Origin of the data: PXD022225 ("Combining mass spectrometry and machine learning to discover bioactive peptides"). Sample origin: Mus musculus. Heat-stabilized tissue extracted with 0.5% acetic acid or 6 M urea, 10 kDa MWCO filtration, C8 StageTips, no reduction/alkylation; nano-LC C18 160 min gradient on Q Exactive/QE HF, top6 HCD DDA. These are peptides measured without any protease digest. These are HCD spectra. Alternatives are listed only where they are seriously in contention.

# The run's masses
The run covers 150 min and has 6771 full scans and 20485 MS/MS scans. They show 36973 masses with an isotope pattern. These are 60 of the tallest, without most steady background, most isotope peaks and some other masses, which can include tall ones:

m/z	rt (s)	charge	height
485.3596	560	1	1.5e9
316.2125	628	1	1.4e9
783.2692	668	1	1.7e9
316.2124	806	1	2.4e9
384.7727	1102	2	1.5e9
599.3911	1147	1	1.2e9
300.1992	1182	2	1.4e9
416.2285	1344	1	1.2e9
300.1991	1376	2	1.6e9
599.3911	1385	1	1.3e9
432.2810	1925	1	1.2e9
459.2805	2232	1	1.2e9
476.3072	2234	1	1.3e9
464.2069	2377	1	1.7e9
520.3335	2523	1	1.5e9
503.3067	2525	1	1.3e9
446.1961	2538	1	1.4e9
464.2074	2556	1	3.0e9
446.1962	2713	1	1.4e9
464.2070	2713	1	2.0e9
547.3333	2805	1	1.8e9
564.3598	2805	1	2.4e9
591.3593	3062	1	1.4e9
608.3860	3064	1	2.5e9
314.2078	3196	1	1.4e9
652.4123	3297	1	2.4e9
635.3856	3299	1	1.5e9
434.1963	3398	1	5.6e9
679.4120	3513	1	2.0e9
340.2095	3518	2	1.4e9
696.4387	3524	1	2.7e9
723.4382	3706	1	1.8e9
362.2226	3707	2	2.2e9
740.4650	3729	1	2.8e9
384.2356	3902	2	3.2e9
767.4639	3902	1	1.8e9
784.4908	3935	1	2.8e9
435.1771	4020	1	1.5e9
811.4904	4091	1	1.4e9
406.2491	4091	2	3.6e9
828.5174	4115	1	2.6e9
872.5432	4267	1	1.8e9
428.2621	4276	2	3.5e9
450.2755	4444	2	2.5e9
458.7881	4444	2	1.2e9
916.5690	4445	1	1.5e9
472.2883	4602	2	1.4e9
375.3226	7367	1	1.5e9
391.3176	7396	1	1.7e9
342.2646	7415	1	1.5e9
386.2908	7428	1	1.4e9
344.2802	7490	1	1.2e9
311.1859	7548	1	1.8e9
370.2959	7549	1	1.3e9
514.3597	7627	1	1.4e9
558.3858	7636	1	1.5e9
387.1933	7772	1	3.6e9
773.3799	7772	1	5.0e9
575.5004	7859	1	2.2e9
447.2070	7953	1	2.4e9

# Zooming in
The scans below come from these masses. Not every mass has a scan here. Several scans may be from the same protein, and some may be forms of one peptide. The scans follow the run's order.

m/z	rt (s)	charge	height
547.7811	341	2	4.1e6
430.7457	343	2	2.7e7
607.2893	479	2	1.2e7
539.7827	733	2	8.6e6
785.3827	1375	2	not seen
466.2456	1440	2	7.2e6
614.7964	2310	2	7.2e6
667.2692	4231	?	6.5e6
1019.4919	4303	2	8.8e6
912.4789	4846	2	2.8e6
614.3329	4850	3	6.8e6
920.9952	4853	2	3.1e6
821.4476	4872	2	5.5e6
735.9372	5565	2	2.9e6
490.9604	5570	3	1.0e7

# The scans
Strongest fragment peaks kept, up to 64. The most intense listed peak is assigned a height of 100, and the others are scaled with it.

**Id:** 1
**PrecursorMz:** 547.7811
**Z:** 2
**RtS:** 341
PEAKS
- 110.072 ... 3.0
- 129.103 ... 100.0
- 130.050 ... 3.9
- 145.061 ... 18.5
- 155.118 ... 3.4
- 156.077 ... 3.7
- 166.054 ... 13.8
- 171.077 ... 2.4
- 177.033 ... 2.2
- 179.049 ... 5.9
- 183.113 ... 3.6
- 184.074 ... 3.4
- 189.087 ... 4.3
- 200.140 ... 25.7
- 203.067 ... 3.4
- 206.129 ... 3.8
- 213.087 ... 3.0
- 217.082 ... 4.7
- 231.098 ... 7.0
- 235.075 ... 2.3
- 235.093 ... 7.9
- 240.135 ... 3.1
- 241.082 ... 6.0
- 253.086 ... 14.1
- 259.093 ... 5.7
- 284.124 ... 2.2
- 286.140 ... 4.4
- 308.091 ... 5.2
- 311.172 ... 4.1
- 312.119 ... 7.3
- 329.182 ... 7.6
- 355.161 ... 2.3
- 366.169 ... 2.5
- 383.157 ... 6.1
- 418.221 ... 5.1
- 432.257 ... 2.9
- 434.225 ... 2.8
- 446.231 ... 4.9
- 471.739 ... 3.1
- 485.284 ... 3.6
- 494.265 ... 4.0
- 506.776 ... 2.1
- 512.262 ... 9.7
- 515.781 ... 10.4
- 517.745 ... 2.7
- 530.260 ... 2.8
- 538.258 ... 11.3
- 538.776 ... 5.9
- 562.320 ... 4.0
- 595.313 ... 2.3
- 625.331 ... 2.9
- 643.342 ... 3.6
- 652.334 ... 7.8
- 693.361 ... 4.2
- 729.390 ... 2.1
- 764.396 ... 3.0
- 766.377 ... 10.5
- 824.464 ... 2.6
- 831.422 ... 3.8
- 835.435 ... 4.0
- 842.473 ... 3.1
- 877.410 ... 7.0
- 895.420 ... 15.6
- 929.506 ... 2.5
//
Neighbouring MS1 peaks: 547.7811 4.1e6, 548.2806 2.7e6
Identified fragments: 166.054: y1 | 253.086: y2 | 366.169: y3 | 494.265: y4 | 595.313: y5 | 652.334: y6 | 766.377: y7 | 895.420: y8 | 512.262: y9++ | 200.140: b2 | 329.182: b3 | 729.390: b7 | 842.473: b8 | 929.506: b9 | 189.087: y2-CH4SO | 235.075: y2-H2O | 831.422: y8-CH4SO | 877.410: y8-H2O | 183.113: b2-NH3 | 311.172: b3-H2O | 824.464: b8-H2O | 515.781: prec-CH4SO++ | 538.776: prec-H2O++
Sequence: AKENGTKLSM(+15.99)
Confidence in the match: confident

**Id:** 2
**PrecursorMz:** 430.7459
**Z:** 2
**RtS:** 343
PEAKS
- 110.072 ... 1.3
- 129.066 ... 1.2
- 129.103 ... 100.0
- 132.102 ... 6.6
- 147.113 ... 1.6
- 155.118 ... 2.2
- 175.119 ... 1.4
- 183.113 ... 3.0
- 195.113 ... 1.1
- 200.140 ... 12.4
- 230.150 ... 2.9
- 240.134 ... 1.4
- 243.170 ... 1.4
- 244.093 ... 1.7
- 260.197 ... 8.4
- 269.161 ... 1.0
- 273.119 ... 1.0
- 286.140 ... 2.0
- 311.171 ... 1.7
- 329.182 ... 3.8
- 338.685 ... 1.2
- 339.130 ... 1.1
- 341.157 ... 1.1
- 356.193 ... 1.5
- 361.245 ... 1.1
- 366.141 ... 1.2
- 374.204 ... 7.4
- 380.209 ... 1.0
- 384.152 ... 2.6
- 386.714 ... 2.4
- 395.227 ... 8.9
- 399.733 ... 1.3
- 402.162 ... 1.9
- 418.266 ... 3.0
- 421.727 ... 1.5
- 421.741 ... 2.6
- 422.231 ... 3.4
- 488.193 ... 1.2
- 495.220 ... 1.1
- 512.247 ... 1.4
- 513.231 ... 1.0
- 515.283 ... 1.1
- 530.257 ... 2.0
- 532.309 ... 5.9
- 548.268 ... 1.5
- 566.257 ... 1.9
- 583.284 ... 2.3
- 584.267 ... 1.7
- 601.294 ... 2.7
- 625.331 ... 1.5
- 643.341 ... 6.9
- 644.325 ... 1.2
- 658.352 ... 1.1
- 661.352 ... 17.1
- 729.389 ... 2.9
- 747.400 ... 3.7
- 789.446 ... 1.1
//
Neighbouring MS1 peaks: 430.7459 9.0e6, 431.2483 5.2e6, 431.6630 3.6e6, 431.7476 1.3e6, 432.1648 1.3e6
Relative to scan 1, the neutral mass is about 234.07 Da lighter. The peaks in common include that scan's b2, b3 and b7. Shifted by that mass: scan 1's y3 to 132.102 (y1 here), y4 to 260.197 (y2 here), y5 to 361.245 (y3 here), y6 to 418.266 (y4 here), y7 to 532.309 (y5 here).
Identified fragments: 132.102: y1 | 260.197: y2 | 361.245: y3 | 418.266: y4 | 532.309: y5 | 661.352: y6 | 789.446: y7 | 395.227: y7++ | 200.140: b2 | 329.182: b3 | 601.294: b6 | 729.389: b7 | 243.170: y2-NH3 | 515.283: y5-NH3 | 643.341: y6-H2O | 644.325: y6-NH3 | 386.714: y7-NH3++ | 183.113: b2-NH3 | 311.171: b3-H2O | 583.284: b6-H2O | 584.267: b6-NH3 | 356.193: b7-H2O++ | 421.741: prec-H2O++ | 422.231: prec-NH3++ | 273.119: internal-NGT | 402.162: internal-ENGT
Sequence: AKENGTKL
Confidence in the match: confident

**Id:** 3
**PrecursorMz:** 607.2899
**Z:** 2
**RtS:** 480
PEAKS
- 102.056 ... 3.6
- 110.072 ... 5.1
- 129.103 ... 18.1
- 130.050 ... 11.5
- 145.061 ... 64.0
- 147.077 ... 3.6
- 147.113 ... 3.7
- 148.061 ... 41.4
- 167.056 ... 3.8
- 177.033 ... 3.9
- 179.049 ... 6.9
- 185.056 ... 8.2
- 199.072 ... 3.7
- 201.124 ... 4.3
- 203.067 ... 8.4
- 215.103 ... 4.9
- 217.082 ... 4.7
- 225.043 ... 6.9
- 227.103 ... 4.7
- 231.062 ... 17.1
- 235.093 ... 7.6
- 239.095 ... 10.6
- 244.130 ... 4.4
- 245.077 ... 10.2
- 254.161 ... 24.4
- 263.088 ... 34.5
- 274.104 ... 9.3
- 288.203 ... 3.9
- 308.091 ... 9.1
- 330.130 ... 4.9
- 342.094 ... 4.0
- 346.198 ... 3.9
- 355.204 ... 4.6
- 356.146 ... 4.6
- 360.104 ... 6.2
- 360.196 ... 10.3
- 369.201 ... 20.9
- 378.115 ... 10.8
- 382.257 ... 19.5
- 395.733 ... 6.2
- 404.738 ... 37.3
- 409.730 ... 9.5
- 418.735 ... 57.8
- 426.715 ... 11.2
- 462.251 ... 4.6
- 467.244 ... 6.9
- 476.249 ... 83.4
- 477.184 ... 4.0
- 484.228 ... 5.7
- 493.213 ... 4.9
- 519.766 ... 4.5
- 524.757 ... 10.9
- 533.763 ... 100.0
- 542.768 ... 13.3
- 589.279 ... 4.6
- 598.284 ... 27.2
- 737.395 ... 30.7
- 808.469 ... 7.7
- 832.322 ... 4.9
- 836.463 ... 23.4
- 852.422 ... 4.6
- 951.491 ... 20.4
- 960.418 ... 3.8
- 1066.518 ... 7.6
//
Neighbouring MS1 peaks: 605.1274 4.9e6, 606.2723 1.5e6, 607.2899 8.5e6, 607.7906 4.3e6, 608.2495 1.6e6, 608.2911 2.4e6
Identified fragments: 148.061: y1 | 263.088: y2 | 378.115: y3 | 477.184: y4 | 832.322: y7 | 960.418: y8 | 254.161: b2 | 382.257: b3 | 737.395: b6 | 369.201: b6++ | 836.463: b7 | 418.735: b7++ | 951.491: b8 | 476.249: b8++ | 1066.518: b9 | 533.763: b9++ | 130.050: y1-H2O | 245.077: y2-H2O | 360.104: y3-H2O | 360.196: b6-H2O++ | 409.730: b7-H2O++ | 467.244: b8-H2O++ | 524.757: b9-H2O++ | 808.469: a7 | 598.284: prec-H2O++ | 203.067: internal-DD-CO | 215.103: internal-VD | 227.103: internal-PE | 231.062: internal-DD | 330.130: internal-VDD | 356.146: internal-PEE | 102.056: imm. E
Sequence: PRKPEEVDDE
Confidence in the match: confident

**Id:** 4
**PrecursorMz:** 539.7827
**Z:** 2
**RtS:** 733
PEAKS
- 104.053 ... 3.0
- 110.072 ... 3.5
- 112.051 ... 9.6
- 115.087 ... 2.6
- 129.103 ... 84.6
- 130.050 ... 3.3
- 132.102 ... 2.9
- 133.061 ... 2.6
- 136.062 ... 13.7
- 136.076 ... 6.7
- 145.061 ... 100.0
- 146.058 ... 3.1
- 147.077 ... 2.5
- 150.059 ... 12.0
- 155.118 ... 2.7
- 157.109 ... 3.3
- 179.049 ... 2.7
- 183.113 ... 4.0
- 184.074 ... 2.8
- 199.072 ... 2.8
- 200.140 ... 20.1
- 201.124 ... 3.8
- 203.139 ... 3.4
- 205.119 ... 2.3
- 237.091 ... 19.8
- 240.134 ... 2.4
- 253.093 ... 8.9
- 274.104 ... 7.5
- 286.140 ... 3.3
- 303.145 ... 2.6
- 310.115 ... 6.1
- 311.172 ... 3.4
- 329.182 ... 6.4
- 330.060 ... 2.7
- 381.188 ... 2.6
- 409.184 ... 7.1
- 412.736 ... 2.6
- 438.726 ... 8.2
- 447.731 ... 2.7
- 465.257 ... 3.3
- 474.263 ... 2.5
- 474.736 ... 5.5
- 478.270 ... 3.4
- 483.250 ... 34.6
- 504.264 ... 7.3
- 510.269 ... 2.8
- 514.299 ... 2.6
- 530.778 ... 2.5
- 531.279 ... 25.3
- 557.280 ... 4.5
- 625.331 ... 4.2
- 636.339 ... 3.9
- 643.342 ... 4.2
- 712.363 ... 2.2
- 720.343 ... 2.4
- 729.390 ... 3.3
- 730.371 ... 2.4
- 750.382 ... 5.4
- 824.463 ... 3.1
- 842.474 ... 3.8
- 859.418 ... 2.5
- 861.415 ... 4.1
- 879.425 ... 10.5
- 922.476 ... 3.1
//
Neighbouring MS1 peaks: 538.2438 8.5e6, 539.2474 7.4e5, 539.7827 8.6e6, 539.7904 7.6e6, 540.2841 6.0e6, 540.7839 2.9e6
Compared with scan 1, the neutral mass is about 16.00 Da lighter. Recurring here: that scan's b2, b3, b7 and b8. Shifted by that mass: scan 1's y1 to 150.059, y2 to 237.091, y4 to 478.270, y6 to 636.339, y7 to 750.382.
Identified fragments: 150.059: y1 | 237.091: y2 | 478.270: y4 | 636.339: y6 | 750.382: y7 | 879.425: y8 | 504.264: y9++ | 200.140: b2 | 329.182: b3 | 729.390: b7 | 842.474: b8 | 465.257: b9++ | 861.415: y8-H2O | 183.113: b2-NH3 | 311.172: b3-H2O | 712.363: b7-NH3 | 824.463: b8-H2O | 412.736: b8-H2O++ | 530.778: prec-H2O++ | 104.053: imm. M
Sequence: AKENGTKLSM
Confidence in the match: confident

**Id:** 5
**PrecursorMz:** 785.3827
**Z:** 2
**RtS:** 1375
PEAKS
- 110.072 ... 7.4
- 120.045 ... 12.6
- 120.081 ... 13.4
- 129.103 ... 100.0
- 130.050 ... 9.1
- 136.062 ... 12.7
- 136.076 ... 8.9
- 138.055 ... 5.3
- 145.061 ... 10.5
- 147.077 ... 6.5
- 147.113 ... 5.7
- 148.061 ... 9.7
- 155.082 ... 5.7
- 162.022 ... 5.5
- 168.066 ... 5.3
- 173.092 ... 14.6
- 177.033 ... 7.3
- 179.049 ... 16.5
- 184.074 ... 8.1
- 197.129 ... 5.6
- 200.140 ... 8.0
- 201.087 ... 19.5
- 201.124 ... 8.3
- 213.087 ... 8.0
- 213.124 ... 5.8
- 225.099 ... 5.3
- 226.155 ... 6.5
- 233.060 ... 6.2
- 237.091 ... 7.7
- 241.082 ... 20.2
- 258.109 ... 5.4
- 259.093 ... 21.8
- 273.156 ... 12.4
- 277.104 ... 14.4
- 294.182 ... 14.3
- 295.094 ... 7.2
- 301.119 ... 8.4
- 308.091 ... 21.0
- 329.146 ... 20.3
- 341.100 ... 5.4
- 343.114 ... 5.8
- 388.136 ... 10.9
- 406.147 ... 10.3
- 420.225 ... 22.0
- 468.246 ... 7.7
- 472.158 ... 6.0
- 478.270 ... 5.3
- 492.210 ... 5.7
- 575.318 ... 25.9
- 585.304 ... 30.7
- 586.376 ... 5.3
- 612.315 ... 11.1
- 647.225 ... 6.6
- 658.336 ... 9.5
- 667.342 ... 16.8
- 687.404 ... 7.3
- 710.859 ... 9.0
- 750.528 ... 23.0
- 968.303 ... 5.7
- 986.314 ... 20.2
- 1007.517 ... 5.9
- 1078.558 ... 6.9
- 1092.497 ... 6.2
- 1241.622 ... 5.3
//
Relative to scan 4, the neutral mass is about 491.20 Da heavier. Shared peaks include scan 4's y2 and y4. Shifted by that mass, divided by the ion's charge: scan 4's b9++ to 710.859 (b13++ here).
Identified fragments: 237.091: y2 | 478.270: y4 | 1007.517: y9 | 1078.558: y10 | 1241.622: y11 | 201.087: b2 | 329.146: b3 | 492.210: b4 | 1092.497: b10 | 667.342: b12++ | 710.859: b13++ | 612.315: y11-H2O++ | 658.336: b12-H2O++ | 173.092: a2 | 136.076: imm. Y
Sequence: AEQYAKENGTKLSM
Confidence in the match: confident

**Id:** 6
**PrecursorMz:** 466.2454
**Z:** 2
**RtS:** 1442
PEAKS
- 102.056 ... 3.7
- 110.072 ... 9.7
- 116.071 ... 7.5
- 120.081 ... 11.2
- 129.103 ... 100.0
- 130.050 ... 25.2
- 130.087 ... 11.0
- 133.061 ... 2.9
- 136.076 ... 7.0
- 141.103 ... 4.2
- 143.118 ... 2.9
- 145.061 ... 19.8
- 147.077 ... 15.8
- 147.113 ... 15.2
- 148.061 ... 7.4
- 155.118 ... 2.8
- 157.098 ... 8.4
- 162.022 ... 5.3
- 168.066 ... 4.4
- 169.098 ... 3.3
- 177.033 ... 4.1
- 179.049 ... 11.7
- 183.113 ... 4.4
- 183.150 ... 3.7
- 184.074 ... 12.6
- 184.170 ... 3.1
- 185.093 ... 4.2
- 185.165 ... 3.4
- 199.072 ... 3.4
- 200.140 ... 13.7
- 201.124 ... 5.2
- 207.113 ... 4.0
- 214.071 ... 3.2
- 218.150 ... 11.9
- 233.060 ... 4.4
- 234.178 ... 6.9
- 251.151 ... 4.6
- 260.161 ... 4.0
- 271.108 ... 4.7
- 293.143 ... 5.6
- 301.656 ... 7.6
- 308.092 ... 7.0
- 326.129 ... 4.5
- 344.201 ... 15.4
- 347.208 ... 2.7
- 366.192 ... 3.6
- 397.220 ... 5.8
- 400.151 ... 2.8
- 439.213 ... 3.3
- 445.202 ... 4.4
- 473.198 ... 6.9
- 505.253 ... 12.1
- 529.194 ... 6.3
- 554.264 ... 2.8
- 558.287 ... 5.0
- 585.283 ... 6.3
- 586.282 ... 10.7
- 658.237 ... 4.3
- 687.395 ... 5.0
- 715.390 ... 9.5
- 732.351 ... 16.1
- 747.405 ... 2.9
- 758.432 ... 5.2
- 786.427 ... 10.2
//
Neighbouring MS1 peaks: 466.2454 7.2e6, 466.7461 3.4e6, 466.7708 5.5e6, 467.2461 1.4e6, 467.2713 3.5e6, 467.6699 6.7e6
Identified fragments: 147.077: y1 | 260.161: y2 | 397.220: y3 | 585.283: y5 | 293.143: y5++ | 732.351: y6 | 200.140: b2 | 347.208: b3 | 130.050: y1-NH3 | 183.113: b2-NH3 | 326.129: internal-GMH | 439.213: internal-GMHL | 473.198: internal-FGMH | 110.072: imm. H | 120.081: imm. F
Sequence: AKFGMHLQ
Confidence in the match: confident

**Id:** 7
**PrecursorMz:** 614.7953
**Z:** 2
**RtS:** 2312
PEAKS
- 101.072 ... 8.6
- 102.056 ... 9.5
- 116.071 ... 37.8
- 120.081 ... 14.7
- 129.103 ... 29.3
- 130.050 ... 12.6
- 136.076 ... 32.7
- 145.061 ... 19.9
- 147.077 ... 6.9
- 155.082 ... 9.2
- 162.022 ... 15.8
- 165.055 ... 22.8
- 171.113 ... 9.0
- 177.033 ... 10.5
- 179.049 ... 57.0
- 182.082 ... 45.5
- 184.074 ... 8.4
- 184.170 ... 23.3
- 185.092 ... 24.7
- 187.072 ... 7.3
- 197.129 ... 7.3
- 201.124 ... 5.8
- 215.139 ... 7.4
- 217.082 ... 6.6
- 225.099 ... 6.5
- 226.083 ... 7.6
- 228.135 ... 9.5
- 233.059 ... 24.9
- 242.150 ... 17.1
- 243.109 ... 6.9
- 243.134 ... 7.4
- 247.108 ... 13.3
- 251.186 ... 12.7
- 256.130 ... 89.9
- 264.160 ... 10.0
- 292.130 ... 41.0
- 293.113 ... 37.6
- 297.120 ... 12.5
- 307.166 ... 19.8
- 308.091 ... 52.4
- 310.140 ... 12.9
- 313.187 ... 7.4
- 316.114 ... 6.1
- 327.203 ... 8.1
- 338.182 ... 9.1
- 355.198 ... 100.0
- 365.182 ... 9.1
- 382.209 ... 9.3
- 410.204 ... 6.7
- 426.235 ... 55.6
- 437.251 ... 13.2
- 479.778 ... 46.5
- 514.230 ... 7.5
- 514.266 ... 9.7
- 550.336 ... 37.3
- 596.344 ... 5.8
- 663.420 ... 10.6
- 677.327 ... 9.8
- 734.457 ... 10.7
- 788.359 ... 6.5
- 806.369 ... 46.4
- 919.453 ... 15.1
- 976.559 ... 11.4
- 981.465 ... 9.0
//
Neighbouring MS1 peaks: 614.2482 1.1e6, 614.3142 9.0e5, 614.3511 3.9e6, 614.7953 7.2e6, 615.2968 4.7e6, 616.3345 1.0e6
Identified fragments: 182.082: y1 | 310.140: y2 | 677.327: b6 | 806.369: b7 | 919.453: b8 | 292.130: y2-H2O | 293.113: y2-NH3 | 788.359: b7-H2O | 101.072: imm. Q | 102.056: imm. E | 120.081: imm. F | 136.076: imm. Y
Sequence: KNFTGEEIQY
Confidence in the match: fairly confident

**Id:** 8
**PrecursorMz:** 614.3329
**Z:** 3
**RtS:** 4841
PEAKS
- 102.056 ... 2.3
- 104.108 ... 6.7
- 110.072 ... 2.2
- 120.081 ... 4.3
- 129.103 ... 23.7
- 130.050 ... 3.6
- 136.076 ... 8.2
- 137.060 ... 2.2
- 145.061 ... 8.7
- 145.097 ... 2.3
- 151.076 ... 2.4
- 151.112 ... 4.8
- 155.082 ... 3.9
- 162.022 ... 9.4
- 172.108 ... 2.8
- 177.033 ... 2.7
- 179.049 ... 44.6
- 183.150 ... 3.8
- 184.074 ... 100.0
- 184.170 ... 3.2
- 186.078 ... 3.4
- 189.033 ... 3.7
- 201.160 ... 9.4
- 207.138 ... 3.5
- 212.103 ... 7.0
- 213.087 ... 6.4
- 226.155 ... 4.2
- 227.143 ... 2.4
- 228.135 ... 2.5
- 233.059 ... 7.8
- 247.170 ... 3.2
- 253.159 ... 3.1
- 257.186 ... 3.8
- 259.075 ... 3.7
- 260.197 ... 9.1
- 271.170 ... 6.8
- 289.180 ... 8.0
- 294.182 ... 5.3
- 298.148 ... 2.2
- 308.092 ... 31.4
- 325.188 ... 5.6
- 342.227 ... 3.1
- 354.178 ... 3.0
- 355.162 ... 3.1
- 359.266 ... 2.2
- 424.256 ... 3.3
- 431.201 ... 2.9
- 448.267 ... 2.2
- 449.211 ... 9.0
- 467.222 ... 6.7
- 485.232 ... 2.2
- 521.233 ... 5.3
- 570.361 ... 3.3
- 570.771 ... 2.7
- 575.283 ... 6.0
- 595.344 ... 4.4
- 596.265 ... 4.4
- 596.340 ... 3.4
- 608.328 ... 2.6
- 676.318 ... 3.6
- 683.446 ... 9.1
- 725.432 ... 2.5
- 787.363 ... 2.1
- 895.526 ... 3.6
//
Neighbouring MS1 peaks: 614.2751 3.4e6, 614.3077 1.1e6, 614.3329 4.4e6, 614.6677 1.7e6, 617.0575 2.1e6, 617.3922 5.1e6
Identified fragments: 260.197: y2 | 359.266: y3 | 683.446: y6 | 342.227: y6++ | 895.526: y8 | 448.267: y8++ | 354.178: b4-H2O | 355.162: b4-NH3 | 570.771: b11-H2O++ | 676.318: b13-H2O++ | 172.108: a2 | 608.328: prec-H2O+++ | 102.056: imm. E | 136.076: imm. Y
Sequence: QAATPKGYEPDPNIVKL
Confidence in the match: fairly confident

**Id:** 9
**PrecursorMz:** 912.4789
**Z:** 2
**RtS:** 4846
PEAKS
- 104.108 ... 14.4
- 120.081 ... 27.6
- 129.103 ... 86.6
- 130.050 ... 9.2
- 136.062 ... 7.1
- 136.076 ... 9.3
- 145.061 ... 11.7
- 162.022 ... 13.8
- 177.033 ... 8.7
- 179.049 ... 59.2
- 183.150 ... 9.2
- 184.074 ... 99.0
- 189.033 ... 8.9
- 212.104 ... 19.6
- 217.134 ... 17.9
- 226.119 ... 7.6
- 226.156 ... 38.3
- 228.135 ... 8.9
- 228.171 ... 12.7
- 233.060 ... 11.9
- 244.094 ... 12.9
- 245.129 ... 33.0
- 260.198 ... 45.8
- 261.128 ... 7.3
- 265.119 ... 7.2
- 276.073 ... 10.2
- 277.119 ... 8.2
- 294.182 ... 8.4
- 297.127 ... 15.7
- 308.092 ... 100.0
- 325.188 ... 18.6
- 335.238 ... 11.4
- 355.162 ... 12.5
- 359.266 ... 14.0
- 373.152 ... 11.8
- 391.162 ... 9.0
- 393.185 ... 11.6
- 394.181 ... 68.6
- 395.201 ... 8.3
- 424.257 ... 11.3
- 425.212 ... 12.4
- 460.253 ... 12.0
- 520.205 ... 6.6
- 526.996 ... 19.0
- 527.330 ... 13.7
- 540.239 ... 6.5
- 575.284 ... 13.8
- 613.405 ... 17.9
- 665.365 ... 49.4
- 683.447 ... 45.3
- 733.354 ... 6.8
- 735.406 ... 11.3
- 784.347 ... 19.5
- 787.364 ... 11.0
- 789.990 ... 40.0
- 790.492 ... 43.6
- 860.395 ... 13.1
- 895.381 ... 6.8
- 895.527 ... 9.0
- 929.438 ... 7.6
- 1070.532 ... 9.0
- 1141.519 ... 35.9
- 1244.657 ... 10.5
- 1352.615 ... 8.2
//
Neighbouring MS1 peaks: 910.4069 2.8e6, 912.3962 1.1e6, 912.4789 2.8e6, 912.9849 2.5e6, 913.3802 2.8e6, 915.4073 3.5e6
Compared with scan 8, the neutral mass is about 17.03 Da lighter. Shared peaks include that scan's y2, y3, y6 and y8.
Identified fragments: 260.198: y2 | 359.266: y3 | 683.447: y6 | 895.527: y8 | 1244.657: y11 | 735.406: y13++ | 355.162: b4 | 929.438: b9 | 1141.519: b11 | 1352.615: b13 | 733.354: b14++ | 226.119: a3 | 136.076: imm. Y
Sequence: (-17.03)-QAATPKGYEPDPNIVKL
Confidence in the match: fairly confident

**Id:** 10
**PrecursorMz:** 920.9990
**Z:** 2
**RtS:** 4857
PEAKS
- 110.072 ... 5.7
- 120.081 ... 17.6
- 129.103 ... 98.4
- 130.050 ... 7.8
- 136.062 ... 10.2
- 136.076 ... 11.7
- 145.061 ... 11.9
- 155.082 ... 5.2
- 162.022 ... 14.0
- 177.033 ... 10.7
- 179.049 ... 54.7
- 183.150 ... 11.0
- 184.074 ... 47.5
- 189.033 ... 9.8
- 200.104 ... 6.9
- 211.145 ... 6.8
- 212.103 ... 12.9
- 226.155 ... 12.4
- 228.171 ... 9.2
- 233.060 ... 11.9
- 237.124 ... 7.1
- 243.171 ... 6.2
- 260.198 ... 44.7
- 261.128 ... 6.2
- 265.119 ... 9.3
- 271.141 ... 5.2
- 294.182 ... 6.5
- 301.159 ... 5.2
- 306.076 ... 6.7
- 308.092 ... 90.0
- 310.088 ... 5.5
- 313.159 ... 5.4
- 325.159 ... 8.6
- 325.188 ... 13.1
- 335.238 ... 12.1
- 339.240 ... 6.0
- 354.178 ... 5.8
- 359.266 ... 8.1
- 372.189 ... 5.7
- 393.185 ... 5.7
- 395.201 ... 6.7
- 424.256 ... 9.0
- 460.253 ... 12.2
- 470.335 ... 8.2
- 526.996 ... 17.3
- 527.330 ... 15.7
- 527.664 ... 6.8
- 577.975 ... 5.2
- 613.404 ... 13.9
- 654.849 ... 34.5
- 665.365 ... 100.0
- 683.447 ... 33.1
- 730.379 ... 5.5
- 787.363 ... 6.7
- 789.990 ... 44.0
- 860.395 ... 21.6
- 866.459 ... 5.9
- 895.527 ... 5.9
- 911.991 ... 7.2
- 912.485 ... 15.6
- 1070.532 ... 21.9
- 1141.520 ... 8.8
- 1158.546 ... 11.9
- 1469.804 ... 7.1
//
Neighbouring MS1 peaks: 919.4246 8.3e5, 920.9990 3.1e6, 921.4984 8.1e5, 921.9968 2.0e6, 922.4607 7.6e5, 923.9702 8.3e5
The same neutral mass as scan 8, in a different charge state and at about the same time. The peaks in common include scan 8's y2, y3, y6 and y8.
Identified fragments: 260.198: y2 | 359.266: y3 | 683.447: y6 | 895.527: y8 | 1469.804: y13 | 200.104: b2 | 271.141: b3 | 372.189: b4 | 1158.546: b11 | 243.171: y2-NH3 | 354.178: b4-H2O | 1141.520: b11-NH3 | 911.991: prec-H2O++ | 912.485: prec-NH3++ | 136.076: imm. Y
Sequence: QAATPKGYEPDPNIVKL
Confidence in the match: fairly confident

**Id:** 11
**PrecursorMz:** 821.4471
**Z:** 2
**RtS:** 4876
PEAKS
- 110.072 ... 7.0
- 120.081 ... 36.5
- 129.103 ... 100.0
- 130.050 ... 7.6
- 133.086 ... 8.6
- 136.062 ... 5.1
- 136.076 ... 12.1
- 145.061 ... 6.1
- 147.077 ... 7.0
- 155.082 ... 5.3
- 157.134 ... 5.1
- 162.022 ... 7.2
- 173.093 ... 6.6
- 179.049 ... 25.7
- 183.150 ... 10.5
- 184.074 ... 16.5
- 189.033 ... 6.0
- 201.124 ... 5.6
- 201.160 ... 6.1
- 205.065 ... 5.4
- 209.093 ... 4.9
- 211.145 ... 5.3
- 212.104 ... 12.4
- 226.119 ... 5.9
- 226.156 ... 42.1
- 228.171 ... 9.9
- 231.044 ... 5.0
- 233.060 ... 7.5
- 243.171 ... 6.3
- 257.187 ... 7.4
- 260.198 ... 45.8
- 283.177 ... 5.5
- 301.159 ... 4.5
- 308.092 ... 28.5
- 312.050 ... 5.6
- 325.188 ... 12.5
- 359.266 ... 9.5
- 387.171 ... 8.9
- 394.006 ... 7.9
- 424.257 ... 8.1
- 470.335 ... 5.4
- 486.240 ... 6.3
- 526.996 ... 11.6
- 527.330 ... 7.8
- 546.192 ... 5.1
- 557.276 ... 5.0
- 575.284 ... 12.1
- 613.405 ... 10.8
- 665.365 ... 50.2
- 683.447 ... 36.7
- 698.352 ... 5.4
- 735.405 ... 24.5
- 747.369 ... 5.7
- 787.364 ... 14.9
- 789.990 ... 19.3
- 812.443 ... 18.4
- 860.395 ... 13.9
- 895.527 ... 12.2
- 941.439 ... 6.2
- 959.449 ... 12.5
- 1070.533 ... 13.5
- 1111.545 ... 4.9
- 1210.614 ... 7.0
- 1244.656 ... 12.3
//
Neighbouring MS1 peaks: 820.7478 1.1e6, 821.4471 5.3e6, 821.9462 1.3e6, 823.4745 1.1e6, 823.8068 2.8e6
Against scan 8, the neutral mass is about 199.10 Da lighter. Recurring here: scan 8's y2, y3, y6 and y8.
Identified fragments: 260.198: y2 | 359.266: y3 | 683.447: y6 | 895.527: y8 | 1244.656: y11 | 735.405: y13++ | 173.093: b2 | 747.369: b7 | 959.449: b9 | 243.171: y2-NH3 | 155.082: b2-H2O | 941.439: b9-H2O | 812.443: prec-H2O++ | 283.177: internal-PKG | 325.188: internal-PNI | 424.257: internal-PNIV | 575.284: internal-PKGYE | 136.076: imm. Y
Sequence: ATPKGYEPDPNIVKL
Confidence in the match: fairly confident

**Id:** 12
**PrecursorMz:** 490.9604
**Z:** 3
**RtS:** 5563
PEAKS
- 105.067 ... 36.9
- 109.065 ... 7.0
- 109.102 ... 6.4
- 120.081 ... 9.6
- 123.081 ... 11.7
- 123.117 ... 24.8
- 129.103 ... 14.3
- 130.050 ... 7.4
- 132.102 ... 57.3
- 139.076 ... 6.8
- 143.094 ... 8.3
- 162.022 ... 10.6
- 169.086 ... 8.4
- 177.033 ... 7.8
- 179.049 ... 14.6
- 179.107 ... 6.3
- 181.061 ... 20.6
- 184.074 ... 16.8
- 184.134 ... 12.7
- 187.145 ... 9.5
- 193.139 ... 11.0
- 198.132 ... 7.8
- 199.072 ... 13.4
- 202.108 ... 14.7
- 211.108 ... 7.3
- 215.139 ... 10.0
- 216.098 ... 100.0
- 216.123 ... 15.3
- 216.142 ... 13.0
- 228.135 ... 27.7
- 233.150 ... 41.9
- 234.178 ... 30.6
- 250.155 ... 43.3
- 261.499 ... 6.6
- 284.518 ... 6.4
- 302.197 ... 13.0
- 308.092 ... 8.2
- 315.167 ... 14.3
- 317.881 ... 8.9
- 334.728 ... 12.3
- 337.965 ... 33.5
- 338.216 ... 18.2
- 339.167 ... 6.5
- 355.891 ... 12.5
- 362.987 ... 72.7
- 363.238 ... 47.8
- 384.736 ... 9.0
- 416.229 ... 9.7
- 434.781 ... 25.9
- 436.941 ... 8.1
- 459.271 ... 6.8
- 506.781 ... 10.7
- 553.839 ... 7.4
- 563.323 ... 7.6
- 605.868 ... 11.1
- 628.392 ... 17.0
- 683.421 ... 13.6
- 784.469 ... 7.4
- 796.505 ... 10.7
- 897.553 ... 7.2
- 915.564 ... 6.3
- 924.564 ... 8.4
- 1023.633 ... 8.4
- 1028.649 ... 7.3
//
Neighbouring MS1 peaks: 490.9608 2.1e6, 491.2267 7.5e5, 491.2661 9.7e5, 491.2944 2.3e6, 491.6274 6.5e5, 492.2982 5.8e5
Identified fragments: 132.102: y1 | 233.150: y2 | 915.564: y8 | 1028.649: y9 | 628.392: y11++ | 216.098: b2 | 315.167: b3 | 506.781: b9++ | 563.323: b10++ | 215.139: y2-H2O | 897.553: y8-H2O | 683.421: y12-H2O++ | 199.072: b2-NH3
Sequence: SQVQLKGRDLLTL
Confidence in the match: confident

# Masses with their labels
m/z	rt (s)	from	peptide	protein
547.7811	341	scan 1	AKENGTKLSM(+15.99)	Otc
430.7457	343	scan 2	AKENGTKL	Otc
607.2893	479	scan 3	PRKPEEVDDE	Otc
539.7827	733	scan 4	AKENGTKLSM	Otc
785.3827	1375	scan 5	AEQYAKENGTKLSM	Otc
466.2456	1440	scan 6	AKFGMHLQ	Otc
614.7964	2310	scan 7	KNFTGEEIQY	Otc
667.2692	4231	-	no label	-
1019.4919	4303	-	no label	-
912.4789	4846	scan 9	(-17.03)-QAATPKGYEPDPNIVKL	Otc
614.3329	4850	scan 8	QAATPKGYEPDPNIVKL	Otc
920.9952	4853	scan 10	QAATPKGYEPDPNIVKL	Otc
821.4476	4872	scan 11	ATPKGYEPDPNIVKL	Otc
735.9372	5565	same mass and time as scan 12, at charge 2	SQVQLKGRDLLTL	Otc
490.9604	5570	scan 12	SQVQLKGRDLLTL	Otc

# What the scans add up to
- Scans 1, 2, 3, 4, 5, 6, 7, 8, 9, 10, 11 and 12: 9 peptides of Ornithine transcarbamylase, mitochondrial (Otc, P11725). These scans cover residues 33-55, 209-246 and 305-314 of its 354 residues.